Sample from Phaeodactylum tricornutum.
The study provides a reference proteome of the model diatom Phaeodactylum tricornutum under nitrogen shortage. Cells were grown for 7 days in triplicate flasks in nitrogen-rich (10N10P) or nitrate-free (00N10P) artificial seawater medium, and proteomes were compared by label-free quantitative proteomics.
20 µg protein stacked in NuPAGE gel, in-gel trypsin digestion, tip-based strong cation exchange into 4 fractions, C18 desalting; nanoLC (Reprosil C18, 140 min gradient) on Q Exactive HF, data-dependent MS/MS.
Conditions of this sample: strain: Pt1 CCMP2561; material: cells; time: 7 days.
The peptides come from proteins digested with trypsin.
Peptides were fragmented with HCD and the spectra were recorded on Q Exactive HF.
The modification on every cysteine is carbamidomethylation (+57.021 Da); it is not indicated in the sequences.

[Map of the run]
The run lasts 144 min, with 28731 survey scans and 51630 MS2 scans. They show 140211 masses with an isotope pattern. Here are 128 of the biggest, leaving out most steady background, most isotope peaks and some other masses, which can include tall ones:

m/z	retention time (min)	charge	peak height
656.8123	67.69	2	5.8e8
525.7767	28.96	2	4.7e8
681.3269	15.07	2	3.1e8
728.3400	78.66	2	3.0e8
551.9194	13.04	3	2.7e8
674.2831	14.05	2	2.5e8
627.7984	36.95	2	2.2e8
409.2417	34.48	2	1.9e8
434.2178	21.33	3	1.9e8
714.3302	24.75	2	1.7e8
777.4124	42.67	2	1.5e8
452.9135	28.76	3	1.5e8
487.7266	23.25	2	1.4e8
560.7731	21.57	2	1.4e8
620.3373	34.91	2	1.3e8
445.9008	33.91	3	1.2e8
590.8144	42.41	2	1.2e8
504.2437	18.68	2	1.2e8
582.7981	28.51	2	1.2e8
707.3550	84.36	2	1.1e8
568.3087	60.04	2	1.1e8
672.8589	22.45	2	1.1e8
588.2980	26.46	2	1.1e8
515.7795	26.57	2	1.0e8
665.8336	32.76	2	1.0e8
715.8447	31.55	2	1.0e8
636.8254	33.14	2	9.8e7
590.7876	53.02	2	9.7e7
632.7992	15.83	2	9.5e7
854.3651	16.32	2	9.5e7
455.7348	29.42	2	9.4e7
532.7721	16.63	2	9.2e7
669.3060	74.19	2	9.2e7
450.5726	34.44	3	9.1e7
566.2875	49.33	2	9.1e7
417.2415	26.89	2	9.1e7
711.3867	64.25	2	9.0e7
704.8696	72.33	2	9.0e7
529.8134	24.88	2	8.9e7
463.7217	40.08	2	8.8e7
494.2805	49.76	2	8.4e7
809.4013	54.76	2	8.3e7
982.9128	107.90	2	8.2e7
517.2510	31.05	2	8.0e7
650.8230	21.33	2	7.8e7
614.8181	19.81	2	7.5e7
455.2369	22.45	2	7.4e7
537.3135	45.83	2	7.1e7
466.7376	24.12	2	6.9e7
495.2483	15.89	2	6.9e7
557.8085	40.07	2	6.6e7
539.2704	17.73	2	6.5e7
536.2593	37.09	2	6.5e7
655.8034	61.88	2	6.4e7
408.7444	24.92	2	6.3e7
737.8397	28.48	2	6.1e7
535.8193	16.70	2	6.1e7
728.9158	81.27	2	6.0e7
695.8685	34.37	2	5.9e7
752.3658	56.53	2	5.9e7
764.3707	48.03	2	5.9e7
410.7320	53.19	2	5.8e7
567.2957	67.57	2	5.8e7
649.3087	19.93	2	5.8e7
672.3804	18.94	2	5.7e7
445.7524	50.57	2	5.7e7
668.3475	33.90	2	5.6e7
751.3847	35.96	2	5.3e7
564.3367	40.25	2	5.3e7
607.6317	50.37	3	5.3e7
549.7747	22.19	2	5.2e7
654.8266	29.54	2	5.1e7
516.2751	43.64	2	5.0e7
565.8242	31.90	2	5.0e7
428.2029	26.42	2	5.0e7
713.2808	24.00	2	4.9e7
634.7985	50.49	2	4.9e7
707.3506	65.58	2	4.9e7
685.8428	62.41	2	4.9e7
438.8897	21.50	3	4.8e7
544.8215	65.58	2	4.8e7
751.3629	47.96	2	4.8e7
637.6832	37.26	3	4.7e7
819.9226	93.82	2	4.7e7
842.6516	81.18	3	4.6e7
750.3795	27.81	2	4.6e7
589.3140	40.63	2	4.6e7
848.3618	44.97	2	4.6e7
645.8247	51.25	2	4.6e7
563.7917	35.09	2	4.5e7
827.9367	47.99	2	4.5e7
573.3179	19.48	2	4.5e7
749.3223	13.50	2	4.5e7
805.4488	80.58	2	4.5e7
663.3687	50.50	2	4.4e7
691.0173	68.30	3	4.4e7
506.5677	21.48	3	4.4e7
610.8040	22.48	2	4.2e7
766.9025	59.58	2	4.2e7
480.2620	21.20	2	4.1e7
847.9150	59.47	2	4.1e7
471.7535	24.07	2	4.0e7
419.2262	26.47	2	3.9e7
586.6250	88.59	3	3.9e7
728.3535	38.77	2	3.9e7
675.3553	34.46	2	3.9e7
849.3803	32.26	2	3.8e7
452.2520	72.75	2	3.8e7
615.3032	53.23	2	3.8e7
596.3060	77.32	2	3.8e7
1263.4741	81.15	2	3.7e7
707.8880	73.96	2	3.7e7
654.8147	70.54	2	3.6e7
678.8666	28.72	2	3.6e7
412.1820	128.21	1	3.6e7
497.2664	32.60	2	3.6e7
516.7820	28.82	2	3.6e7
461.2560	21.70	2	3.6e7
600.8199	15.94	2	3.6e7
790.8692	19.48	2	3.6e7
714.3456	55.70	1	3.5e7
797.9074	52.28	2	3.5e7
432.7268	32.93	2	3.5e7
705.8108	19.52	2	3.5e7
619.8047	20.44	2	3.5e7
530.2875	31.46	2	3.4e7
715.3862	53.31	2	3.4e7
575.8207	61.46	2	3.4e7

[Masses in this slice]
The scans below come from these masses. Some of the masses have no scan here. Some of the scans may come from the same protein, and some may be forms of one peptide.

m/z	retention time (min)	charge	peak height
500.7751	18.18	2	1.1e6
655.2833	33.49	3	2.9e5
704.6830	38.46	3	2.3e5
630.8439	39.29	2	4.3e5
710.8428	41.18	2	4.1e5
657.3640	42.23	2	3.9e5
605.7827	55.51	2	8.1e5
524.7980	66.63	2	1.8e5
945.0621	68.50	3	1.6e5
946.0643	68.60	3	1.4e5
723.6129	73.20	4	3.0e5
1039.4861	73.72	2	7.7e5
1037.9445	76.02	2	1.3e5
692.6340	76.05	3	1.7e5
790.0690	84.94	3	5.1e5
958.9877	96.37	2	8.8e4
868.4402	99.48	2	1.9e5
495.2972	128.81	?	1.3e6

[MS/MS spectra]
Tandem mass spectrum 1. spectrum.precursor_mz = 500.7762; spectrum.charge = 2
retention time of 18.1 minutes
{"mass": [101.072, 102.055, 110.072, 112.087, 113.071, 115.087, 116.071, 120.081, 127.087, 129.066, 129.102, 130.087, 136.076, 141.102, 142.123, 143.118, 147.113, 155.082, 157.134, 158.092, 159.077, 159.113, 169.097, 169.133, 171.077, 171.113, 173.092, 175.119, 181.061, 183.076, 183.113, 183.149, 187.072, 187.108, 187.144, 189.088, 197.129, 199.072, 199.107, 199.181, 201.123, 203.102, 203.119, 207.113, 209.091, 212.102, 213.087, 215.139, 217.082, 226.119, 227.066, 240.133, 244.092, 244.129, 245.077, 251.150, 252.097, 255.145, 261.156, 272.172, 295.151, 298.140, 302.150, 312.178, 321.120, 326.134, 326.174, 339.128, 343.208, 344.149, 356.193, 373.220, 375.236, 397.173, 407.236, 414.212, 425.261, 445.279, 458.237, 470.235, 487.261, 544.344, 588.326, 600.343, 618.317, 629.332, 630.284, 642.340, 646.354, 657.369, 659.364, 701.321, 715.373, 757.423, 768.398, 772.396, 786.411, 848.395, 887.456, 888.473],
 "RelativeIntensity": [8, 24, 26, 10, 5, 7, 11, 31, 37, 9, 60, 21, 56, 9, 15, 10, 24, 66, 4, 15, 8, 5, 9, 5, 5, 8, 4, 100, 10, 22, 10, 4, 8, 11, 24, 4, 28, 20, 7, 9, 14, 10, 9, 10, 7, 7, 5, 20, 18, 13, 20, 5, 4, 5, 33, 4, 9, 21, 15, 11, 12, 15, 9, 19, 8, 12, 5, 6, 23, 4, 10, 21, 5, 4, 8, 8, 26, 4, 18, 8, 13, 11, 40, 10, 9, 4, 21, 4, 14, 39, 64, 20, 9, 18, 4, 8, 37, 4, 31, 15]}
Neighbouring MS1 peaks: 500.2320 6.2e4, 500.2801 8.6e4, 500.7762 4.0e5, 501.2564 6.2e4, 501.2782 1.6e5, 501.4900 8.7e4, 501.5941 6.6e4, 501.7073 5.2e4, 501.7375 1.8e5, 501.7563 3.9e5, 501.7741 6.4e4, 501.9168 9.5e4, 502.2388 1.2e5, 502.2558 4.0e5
Hits:
1) ITEGLNPTR	99%
Fragment matches: 175.12 (y_1) | 657.37 (y_6) | 786.41 (y_7) | 887.46 (y_8) | 197.13 (b_2-H2O) | 187.14 (a_2) | 102.06 (immonium E) | 373.22 (y_3) | 215.14 (b_2) | 158.09 (y_1-NH3) | 487.26 (y_4) | 356.19 (y_3-NH3) | 112.09 (immonium R-NH3) | 600.34 (y_5) | 470.24 (y_4-NH3) | 326.17 (b_3-H2O) | 768.40 (y_7-H2O)

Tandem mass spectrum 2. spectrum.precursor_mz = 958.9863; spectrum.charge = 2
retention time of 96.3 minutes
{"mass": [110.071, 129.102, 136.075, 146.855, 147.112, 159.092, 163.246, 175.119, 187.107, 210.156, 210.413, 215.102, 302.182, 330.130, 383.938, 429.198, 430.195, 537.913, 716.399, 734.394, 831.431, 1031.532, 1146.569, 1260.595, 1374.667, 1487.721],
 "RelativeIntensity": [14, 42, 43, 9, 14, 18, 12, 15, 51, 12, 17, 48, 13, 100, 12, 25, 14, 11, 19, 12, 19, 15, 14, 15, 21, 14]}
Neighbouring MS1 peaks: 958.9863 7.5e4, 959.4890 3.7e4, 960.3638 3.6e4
Hits:
1) DVDVIDLDSIDVTNLNR selected as M+1	99%
Fragment matches: 330.13 (b_3) | 187.11 (a_2) | 215.10 (b_2) | 429.20 (b_4) | 1374.67 (y_12) | 831.43 (y_7) | 716.40 (y_6) | 1031.53 (y_9) | 175.12 (y_1) | 430.20 (internal DVTN) | 1146.57 (y_10)

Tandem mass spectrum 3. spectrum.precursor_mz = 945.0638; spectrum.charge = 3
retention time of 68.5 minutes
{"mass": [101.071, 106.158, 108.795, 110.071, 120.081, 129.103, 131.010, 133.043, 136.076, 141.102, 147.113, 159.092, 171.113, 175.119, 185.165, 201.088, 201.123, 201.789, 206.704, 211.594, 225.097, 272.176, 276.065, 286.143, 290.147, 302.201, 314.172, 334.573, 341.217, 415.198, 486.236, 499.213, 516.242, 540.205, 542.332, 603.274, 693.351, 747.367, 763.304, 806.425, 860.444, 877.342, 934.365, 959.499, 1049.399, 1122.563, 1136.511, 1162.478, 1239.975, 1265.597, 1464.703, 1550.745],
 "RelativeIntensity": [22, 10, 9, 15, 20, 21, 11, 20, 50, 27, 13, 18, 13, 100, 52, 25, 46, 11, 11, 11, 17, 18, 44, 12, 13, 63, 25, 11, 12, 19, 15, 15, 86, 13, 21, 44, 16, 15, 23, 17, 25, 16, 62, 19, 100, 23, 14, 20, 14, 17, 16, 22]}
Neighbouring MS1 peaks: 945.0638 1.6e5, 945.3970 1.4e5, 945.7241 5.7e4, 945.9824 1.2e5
Hits:
1) LWDAISHEVEDTCDIDGNCSPEDR	90%
Fragment matches: 1049.40 (y_9) | 175.12 (y_1) | 516.24 (y_4) | 934.37 (y_8) | 201.12 (internal IS) | 603.27 (y_5) | 276.07 (internal CD) | 763.30 (y_6) | 133.04 (immonium C(cam)) | 1162.48 (y_10) | 415.20 (b_3) | 159.09 (immonium W) | 272.18 (a_2) | 225.10 (internal SH) | 877.34 (y_7) | 499.21 (y_4-NH3) | 486.24 (b_4) | 110.07 (immonium H) | 290.15 (y_2)

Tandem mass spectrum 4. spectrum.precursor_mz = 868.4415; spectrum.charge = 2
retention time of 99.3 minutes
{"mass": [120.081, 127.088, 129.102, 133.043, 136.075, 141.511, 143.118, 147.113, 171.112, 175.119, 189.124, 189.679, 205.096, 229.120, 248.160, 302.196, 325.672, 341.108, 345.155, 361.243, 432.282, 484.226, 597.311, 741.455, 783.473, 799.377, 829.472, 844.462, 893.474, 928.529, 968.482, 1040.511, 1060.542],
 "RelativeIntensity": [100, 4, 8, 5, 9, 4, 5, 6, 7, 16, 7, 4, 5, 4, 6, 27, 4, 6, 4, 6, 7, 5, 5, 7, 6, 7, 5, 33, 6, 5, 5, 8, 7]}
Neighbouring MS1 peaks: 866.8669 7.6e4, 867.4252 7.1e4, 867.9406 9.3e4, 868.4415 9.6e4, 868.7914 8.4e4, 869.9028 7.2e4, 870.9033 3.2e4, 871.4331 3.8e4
Hits:
1) GAFGGATLTDPWEALTK selected as M+1	90%
Fragment matches: 120.08 (immonium F) | 844.46 (y_7) | 129.10 (y_1-H2O) | 1060.54 (y_9) | 432.28 (y_4) | 361.24 (y_3) | 147.11 (y_1) | 248.16 (y_2) | 205.10 (internal FG)

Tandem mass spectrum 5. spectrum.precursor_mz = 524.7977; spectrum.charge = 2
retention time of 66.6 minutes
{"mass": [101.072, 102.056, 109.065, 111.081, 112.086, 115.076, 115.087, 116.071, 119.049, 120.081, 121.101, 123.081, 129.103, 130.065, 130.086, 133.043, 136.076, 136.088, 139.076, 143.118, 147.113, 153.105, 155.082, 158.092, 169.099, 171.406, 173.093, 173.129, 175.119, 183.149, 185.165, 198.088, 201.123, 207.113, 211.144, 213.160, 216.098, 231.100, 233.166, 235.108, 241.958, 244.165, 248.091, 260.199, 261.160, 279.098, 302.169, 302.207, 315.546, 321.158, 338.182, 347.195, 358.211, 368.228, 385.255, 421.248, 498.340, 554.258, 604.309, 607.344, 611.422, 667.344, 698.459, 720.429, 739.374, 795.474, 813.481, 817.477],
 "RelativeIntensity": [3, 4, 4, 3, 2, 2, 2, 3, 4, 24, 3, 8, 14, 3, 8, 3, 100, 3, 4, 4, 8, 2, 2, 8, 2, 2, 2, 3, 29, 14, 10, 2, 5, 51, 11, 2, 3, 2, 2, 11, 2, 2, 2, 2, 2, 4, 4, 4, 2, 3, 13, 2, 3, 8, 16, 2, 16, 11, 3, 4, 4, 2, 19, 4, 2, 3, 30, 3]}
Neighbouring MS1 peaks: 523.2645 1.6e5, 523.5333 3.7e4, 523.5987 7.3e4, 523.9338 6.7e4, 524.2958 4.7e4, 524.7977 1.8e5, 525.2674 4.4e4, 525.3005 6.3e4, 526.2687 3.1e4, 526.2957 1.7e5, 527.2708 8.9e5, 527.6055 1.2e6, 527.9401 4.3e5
Hits:
1) AYDSLLPLR selected as M+1	99%
Fragment matches: 136.08 (immonium Y) | 207.11 (a_2) | 813.48 (y_7) | 175.12 (y_1) | 698.46 (y_6) | 498.34 (y_4) | 385.26 (y_3) | 183.15 (internal LP-CO) | 235.11 (b_2) | 211.14 (internal LP) | 368.23 (y_3-NH3) | 158.09 (y_1-NH3) | 201.12 (internal SL) | 611.42 (y_5) | 279.10 (internal YD) | 173.13 (internal SL-CO) | 795.47 (y_7-H2O) | 112.09 (immonium R-NH3)

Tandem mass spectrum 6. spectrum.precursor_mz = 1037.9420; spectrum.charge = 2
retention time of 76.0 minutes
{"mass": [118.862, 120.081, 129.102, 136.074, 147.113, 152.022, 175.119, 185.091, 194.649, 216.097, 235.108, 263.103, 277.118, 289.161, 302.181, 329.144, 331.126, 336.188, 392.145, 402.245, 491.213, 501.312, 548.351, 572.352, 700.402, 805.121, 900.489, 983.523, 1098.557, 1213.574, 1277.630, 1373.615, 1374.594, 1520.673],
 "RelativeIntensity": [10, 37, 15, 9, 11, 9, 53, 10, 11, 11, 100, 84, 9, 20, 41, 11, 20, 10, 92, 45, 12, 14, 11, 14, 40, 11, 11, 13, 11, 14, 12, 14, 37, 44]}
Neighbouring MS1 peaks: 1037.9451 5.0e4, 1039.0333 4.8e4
Hits:
1) DFEVFCDDM[+15.9949]AEQAVINR	99%
Fragment matches: 235.11 (a_2) | 392.15 (b_3) | 263.10 (b_2) | 175.12 (y_1) | 402.25 (y_3) | 1520.67 (y_13-CH4SO) | 120.08 (immonium F) | 289.16 (y_2) | 572.35 (y_5) | 1373.62 (y_12-CH4SO) | 1213.57 (y_11-CH4SO) | 501.31 (y_4) | 983.52 (y_9-CH4SO) | 491.21 (b_4) | 1098.56 (y_10-CH4SO) | 900.49 (y_8) | 329.14 (internal AEQ) | 277.12 (internal FE)

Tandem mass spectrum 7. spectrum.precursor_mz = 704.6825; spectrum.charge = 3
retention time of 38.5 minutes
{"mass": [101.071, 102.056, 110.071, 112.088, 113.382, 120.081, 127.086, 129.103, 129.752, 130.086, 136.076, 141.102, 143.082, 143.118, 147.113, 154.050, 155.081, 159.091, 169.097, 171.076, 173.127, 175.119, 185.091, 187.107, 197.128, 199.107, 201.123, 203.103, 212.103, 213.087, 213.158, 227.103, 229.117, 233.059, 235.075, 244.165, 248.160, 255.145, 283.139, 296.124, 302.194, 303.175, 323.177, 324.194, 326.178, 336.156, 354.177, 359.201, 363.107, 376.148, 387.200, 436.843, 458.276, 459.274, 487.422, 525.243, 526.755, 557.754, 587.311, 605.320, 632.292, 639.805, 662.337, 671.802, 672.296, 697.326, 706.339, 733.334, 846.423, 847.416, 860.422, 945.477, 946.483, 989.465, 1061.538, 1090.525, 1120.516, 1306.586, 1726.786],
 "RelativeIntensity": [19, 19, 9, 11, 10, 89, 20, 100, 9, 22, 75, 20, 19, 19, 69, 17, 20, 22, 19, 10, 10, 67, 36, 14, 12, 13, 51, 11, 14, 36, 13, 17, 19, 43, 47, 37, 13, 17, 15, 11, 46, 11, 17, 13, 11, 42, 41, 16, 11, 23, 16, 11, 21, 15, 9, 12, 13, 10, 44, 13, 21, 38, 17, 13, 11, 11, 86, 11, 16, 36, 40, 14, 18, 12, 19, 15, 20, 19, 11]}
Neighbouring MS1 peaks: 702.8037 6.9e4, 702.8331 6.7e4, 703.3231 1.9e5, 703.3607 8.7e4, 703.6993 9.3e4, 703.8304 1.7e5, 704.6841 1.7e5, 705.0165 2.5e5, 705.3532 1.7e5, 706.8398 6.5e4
Hits:
1) APGQPNKIDTTESWEVSPR	99%
Fragment matches: 175.12 (y_1) | 587.31 (y_5) | 354.18 (b_4) | 860.42 (y_7) | 159.09 (immonium W) | 458.28 (y_4) | 141.10 (a_2) | 1306.59 (y_11) | 169.10 (b_2) | 101.07 (immonium Q) | 102.06 (immonium E) | 255.15 (y_2-NH3) | 359.20 (y_3) | 387.20 (y_6²⁺) | 1090.53 (y_9) | 989.47 (y_8) | 112.09 (immonium R-NH3)

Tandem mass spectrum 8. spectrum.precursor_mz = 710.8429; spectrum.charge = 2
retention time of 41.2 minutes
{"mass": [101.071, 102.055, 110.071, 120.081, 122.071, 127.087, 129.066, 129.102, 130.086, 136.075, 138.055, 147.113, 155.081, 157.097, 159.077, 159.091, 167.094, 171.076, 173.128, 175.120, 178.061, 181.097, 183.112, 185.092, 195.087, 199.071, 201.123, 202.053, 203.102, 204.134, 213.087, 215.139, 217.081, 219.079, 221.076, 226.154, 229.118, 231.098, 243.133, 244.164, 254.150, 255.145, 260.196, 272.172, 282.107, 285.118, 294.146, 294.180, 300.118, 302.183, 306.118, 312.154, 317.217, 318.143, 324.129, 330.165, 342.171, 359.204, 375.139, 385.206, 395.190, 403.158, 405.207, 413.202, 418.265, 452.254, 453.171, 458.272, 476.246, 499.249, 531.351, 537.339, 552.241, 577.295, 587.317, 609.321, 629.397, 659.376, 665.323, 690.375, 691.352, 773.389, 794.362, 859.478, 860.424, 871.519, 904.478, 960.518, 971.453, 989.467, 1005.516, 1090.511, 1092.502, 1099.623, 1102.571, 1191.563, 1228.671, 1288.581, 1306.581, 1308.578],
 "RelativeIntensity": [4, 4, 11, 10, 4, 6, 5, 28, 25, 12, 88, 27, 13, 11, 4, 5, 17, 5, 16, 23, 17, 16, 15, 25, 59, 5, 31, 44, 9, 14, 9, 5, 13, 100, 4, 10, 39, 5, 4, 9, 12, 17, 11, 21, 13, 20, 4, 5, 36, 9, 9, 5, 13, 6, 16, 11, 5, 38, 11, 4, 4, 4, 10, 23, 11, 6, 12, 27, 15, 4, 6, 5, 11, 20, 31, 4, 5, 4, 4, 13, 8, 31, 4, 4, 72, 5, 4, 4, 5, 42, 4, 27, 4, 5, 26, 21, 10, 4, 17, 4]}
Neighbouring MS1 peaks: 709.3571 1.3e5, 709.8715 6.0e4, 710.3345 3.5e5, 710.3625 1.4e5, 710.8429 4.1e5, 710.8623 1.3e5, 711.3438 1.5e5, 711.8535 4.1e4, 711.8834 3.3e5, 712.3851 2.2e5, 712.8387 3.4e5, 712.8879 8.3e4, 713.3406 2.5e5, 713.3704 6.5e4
Hits:
1) IDTTESWEVSPR selected as M+1	99%
Fragment matches: 860.42 (y_7) | 989.47 (y_8) | 229.12 (b_2) | 359.20 (y_3) | 587.32 (y_5) | 201.12 (a_2) | 773.39 (y_6) | 458.27 (y_4) | 1090.51 (y_9) | 413.20 (b_4-H2O) | 175.12 (y_1) | 1191.56 (y_10) | 272.17 (y_2) | 1306.58 (y_11) | 255.15 (y_2-NH3) | 330.17 (b_3) | 971.45 (y_8-H2O) | 312.15 (b_3-H2O) | 159.09 (immonium W) | 102.06 (immonium E) | 403.16 (internal ESW) | 1288.58 (y_11-H2O)

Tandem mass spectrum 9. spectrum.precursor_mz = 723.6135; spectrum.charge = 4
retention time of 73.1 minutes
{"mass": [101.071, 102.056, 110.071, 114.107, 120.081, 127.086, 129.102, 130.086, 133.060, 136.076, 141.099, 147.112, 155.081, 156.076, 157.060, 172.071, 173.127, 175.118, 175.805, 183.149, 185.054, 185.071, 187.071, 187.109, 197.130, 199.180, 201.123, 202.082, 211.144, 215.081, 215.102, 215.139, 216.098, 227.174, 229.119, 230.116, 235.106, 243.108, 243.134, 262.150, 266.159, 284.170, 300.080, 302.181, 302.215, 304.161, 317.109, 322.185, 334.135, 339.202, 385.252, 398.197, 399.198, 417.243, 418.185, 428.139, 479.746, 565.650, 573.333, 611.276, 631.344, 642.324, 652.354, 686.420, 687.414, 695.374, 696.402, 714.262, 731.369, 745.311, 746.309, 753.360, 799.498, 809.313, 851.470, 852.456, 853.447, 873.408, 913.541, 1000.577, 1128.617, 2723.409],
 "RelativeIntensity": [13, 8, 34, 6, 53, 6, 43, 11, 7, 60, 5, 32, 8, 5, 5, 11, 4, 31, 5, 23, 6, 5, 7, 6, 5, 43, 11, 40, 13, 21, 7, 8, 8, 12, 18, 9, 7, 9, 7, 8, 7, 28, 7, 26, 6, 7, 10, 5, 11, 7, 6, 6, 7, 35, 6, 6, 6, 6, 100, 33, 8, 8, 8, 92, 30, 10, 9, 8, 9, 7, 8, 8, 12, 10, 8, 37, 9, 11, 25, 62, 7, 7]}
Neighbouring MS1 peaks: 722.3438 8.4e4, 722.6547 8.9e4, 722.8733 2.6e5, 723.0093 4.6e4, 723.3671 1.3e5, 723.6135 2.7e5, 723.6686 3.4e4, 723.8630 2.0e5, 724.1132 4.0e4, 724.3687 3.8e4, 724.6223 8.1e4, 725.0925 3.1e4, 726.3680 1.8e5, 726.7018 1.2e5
Hits:
1) ILEDDEKCDVVIPLQHLYVPDDHK selected as M+1	90%
Fragment matches: 136.08 (immonium Y) | 199.18 (a_2) | 129.10 (y_1-H2O) | 110.07 (immonium H) | 611.28 (y_5) | 147.11 (y_1) | 284.17 (y_2) | 101.07 (immonium Q) | 227.17 (b_2) | 130.09 (y_1-NH3) | 873.41 (y_7) | 731.37 (y_12²⁺) | 102.06 (immonium E) | 339.20 (internal PLQ) | 266.16 (y_2-H2O) | 399.20 (y_3)

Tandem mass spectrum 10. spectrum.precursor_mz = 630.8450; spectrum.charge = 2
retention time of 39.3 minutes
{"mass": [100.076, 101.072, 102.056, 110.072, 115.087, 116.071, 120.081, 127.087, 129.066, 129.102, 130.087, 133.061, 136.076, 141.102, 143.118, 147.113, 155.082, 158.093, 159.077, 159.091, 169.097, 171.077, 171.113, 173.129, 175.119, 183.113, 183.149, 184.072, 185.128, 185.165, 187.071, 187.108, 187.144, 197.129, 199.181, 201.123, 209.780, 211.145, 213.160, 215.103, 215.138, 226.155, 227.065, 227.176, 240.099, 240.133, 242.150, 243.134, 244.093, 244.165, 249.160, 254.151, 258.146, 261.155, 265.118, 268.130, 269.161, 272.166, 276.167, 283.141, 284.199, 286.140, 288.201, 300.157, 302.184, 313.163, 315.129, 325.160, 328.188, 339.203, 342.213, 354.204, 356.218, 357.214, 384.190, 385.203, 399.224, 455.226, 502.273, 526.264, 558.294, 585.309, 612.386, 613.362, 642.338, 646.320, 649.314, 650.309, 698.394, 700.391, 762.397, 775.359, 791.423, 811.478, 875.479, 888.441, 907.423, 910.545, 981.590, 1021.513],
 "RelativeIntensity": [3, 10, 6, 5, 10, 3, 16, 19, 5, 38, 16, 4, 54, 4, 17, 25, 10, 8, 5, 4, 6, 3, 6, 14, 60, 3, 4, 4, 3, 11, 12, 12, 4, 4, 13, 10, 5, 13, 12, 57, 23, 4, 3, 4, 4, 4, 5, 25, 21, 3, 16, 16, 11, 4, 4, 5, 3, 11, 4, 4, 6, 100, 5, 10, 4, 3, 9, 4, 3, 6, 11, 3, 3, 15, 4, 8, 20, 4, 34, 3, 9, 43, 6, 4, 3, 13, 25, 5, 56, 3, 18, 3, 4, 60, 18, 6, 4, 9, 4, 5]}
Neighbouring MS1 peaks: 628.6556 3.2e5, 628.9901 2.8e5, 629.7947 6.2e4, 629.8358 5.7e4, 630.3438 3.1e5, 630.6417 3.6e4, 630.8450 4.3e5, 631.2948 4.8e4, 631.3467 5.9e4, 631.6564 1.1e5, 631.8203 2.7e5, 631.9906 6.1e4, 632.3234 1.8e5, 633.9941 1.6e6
Hits:
1) VDAVLLM[+15.9949]GGNVR selected as M+1	50%
2) VDAVLIM[+15.9949]GGNVR selected as M+1	50%
Mass alone cannot separate the I and L versions.
Fragment matches, assuming the first: 286.14 (b_3) | 811.48 (y_8-CH4SO) | 175.12 (y_1) | 215.10 (b_2) | 698.39 (y_7-CH4SO) | 585.31 (y_6-CH4SO) | 502.27 (y_5) | 649.31 (y_6) | 399.22 (internal DAVL) | 875.48 (y_8) | 762.40 (y_7) | 187.11 (a_2) | 258.15 (a_3) | 910.55 (y_9-CH4SO) | 158.09 (y_1-NH3) | 284.20 (internal AVL) | 268.13 (b_3-H2O) | 981.59 (y_10-CH4SO) | 325.16 (y_6²⁺)

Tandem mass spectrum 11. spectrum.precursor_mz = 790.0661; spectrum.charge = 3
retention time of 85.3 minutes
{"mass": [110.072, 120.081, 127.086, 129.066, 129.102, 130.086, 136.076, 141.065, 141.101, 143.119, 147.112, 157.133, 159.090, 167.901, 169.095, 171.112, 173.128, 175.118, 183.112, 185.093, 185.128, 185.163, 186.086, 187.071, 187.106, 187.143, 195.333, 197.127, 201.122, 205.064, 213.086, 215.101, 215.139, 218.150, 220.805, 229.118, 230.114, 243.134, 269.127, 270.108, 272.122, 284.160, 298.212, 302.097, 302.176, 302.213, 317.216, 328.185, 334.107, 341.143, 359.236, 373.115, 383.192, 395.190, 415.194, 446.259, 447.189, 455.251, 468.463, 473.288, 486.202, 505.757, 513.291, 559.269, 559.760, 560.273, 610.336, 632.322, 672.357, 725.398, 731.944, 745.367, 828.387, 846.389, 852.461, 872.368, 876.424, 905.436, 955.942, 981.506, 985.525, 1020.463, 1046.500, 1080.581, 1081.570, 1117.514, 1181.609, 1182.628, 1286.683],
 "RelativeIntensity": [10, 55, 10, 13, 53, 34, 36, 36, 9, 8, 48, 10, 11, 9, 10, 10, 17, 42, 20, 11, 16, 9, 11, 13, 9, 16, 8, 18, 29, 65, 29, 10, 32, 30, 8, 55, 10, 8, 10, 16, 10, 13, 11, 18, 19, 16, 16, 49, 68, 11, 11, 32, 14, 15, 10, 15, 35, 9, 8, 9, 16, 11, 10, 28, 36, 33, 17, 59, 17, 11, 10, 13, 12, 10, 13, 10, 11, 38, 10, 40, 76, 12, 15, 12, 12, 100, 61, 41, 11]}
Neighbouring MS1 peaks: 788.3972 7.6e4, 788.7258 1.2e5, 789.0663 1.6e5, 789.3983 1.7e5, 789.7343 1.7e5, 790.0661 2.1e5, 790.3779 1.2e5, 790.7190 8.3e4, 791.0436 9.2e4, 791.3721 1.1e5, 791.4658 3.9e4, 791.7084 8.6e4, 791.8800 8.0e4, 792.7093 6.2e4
Hits:
1) LDVLDSNGDGTVTVEEIHNALR selected as M+1	85%
2) something else	15%
Fragment matches: 1181.61 (y_10) | 229.12 (b_2) | 328.19 (b_3) | 175.12 (y_1) | 981.51 (y_8) | 201.12 (a_2) | 610.34 (y_5) | 852.46 (y_7) | 1080.58 (y_9) | 359.24 (y_3) | 110.07 (immonium H) | 473.29 (y_4)

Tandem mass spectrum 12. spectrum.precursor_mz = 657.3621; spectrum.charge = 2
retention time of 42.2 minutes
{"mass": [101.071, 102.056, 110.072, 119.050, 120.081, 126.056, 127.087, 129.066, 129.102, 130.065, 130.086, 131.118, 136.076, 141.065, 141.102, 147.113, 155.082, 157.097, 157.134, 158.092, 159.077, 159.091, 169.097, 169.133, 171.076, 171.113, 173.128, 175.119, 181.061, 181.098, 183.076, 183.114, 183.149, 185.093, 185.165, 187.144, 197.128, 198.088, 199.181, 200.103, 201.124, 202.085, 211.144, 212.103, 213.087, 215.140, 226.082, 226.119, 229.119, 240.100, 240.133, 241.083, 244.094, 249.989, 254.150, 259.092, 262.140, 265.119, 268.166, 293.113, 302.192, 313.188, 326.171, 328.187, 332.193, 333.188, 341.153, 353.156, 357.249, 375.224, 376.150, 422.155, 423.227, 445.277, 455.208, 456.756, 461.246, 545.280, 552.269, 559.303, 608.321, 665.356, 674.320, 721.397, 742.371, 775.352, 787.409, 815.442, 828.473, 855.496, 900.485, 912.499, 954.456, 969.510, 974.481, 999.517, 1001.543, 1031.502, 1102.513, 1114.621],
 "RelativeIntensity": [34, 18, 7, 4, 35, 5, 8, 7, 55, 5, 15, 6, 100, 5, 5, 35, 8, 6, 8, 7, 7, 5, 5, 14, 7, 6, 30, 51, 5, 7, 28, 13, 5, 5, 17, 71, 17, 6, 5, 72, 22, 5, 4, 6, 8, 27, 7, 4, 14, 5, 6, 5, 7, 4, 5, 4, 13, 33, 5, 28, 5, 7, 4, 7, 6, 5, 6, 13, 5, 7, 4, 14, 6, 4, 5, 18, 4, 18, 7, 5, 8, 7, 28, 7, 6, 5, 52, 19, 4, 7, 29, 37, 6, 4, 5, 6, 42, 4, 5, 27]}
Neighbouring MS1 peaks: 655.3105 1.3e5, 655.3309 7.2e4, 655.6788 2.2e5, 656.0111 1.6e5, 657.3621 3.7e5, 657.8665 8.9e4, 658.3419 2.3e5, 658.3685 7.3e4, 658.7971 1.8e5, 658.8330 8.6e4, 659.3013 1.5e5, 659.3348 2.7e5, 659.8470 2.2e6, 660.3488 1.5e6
Hits:
1) AQLTLLEQQNR	99%
Fragment matches: 200.10 (b_2) | 787.41 (y_6) | 175.12 (y_1) | 1001.54 (y_8) | 101.07 (immonium Q) | 900.49 (y_7) | 183.08 (b_2-NH3) | 674.32 (y_5) | 1114.62 (y_9) | 102.06 (immonium E) | 545.28 (y_4) | 313.19 (b_3) | 158.09 (y_1-NH3)

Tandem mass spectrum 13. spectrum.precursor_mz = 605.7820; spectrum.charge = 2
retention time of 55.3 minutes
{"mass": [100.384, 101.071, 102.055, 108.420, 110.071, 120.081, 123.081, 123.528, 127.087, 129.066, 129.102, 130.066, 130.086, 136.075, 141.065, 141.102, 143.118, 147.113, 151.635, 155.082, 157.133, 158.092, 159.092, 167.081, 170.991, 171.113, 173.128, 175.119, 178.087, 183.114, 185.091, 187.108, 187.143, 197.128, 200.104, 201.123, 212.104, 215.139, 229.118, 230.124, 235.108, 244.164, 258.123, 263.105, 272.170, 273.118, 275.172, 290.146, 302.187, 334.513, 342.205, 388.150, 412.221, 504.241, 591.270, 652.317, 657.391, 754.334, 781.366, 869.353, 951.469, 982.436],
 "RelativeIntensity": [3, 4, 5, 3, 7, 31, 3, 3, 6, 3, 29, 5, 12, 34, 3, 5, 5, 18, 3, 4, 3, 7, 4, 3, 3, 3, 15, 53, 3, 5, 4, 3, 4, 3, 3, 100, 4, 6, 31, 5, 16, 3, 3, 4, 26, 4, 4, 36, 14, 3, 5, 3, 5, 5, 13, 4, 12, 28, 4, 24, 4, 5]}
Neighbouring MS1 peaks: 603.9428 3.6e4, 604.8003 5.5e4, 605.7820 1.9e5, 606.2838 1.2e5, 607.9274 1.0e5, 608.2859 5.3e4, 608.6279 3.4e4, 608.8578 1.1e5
Hits:
1) DLLDYSVDDR	99%
Fragment matches: 201.12 (a_2) | 175.12 (y_1) | 290.15 (y_2) | 136.08 (immonium Y) | 229.12 (b_2) | 754.33 (y_6) | 869.35 (y_7) | 591.27 (y_5) | 158.09 (y_1-NH3) | 982.44 (y_8) | 504.24 (y_4) | 230.12 (b_2 M+1) | 342.21 (b_3) | 273.12 (y_2-NH3) | 388.15 (y_3-NH3) | 187.11 (internal SV)

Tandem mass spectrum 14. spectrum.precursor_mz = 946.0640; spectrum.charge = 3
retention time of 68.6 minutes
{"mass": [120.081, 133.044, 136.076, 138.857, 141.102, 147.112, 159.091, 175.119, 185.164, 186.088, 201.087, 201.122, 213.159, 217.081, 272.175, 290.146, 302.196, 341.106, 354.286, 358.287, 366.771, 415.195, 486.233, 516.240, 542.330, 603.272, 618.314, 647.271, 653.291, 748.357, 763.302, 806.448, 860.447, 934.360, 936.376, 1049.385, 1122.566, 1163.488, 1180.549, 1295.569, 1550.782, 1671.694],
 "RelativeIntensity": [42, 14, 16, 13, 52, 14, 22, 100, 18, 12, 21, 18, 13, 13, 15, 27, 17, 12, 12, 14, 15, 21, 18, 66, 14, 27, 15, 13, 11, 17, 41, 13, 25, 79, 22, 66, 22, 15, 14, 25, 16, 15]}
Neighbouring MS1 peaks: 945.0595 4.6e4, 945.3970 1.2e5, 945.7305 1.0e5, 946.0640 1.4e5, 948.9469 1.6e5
Hits:
1) LWDAISHEVEDTCDIDGNCSPEDR selected as M+3	99%
Fragment matches: 175.12 (y_1) | 934.36 (y_8) | 1049.39 (y_9) | 516.24 (y_4) | 763.30 (y_6) | 603.27 (y_5) | 290.15 (y_2) | 1295.57 (b_11) | 159.09 (immonium W) | 415.20 (b_3) | 201.12 (internal IS) | 486.23 (b_4) | 272.18 (a_2) | 1671.69 (b_14) | 1180.55 (b_10) | 133.04 (immonium C(cam)) | 217.08 (internal DT)

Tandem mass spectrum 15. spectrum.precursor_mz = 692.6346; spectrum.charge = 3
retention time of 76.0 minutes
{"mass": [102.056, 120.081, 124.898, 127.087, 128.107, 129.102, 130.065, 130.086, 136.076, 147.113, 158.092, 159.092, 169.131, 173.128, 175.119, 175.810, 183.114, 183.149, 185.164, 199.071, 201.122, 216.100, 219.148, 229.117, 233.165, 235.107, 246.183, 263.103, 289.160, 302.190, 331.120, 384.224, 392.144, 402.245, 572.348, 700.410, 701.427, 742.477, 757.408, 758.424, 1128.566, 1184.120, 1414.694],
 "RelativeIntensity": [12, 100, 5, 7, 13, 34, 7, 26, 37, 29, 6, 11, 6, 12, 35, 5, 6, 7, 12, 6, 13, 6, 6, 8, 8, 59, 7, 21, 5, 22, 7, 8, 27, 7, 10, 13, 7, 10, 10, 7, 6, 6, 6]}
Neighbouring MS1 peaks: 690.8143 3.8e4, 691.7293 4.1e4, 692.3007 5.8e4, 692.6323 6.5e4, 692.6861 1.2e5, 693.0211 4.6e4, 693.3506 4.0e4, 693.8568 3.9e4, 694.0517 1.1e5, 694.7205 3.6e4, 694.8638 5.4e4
Hits:
1) DFEVFCDDM[+15.9949]AEQAVINR selected as M+1	90%
Fragment matches: 120.08 (immonium F) | 235.11 (a_2) | 175.12 (y_1) | 392.14 (b_3) | 263.10 (b_2) | 700.41 (y_6) | 201.12 (internal EV-CO) | 102.06 (immonium E) | 572.35 (y_5) | 229.12 (internal EV) | 402.25 (y_3) | 158.09 (y_1-NH3) | 289.16 (y_2)

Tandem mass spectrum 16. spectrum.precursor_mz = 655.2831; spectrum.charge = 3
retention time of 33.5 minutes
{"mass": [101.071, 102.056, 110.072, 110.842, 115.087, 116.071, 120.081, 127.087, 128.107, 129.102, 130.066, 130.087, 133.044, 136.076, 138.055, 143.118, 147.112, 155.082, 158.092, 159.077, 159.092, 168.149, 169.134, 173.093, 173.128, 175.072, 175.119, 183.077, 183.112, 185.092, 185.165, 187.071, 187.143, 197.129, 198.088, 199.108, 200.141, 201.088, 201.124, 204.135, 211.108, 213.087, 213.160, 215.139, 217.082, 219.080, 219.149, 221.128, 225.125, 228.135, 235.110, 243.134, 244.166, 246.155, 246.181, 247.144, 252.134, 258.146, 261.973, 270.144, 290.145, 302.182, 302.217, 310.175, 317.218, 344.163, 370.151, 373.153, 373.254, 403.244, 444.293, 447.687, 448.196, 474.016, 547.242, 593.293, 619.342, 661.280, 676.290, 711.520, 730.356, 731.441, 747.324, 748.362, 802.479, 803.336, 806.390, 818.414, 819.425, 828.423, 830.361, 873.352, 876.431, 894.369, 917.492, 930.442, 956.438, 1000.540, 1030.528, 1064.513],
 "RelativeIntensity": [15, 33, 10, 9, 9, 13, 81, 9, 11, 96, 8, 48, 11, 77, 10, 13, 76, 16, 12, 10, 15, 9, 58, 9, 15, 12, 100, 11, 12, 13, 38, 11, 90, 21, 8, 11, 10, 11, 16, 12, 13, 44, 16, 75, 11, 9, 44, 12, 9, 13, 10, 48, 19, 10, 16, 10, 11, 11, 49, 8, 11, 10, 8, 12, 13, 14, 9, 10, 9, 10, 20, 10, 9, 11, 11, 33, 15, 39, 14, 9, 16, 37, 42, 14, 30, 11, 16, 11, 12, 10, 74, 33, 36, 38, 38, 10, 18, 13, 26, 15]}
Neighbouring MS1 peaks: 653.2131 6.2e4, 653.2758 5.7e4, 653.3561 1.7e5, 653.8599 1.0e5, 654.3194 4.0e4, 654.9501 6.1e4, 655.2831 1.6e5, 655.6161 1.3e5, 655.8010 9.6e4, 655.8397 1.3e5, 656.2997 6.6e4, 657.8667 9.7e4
Hits:
1) CKDWAPDPVM[+15.9949]AEENER selected as M+1	90%
Fragment matches: 175.12 (y_1) | 830.36 (y_7-CH4SO) | 747.32 (y_6) | 661.28 (b_5) | 894.37 (y_7) | 102.06 (immonium E) | 873.35 (b_7) | 159.09 (immonium W) | 676.29 (y_5) | 158.09 (y_1-NH3) | 547.24 (y_4) | 133.04 (a_1) | 447.69 (y_7²⁺)

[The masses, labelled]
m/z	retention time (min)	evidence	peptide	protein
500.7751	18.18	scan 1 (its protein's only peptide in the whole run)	ITEGLNPTR	ycf4 (rests on one peptide)
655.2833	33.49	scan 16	CKDWAPDPVM[+15.9949]AEENER selected as M+1	5'-Nucleotidase or metallophosphoesterase (B5Y5K9)
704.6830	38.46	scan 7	APGQPNKIDTTESWEVSPR	5'-Nucleotidase or metallophosphoesterase (B5Y5K9)
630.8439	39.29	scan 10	VDAVLLM[+15.9949]GGNVR selected as M+1 (I or L uncertain)	5'-Nucleotidase or metallophosphoesterase (B5Y5K9)
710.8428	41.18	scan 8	IDTTESWEVSPR selected as M+1	5'-Nucleotidase or metallophosphoesterase (B5Y5K9)
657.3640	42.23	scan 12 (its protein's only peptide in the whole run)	AQLTLLEQQNR	BZIP domain-containing protein (B7FUZ2) (rests on one peptide)
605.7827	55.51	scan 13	DLLDYSVDDR	5'-Nucleotidase or metallophosphoesterase (B5Y5K9)
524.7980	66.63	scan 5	AYDSLLPLR selected as M+1	5'-Nucleotidase or metallophosphoesterase (B5Y5K9)
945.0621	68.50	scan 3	LWDAISHEVEDTCDIDGNCSPEDR	5'-Nucleotidase or metallophosphoesterase (B5Y5K9)
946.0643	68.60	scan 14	LWDAISHEVEDTCDIDGNCSPEDR selected as M+3	5'-Nucleotidase or metallophosphoesterase (B5Y5K9)
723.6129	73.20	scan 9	ILEDDEKCDVVIPLQHLYVPDDHK selected as M+1	5'-Nucleotidase or metallophosphoesterase (B5Y5K9)
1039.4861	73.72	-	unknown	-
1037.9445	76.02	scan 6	DFEVFCDDM[+15.9949]AEQAVINR	5'-Nucleotidase or metallophosphoesterase (B5Y5K9)
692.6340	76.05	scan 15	DFEVFCDDM[+15.9949]AEQAVINR selected as M+1	5'-Nucleotidase or metallophosphoesterase (B5Y5K9)
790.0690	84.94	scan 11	LDVLDSNGDGTVTVEEIHNALR selected as M+1	5'-Nucleotidase or metallophosphoesterase (B5Y5K9)
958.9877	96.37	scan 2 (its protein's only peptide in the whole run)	DVDVIDLDSIDVTNLNR selected as M+1	NEDD8-activating enzyme E1 catalytic subunit (A0A8J9X9G4) (rests on one peptide)
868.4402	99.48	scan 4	GAFGGATLTDPWEALTK selected as M+1	5'-Nucleotidase or metallophosphoesterase (B5Y5K9)
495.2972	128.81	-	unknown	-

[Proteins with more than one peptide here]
- Scans 3, 4, 5, 6, 7, 8, 9, 10, 11, 13, 14, 15 and 16: 11 peptides of 5'-Nucleotidase or metallophosphoesterase (PHATR_44174, B5Y5K9). These scans cover residues 384-395, 760-778, 934-950, 954-977, 1039-1063, 1256-1311 and 1335-1351 of its 1370 residues.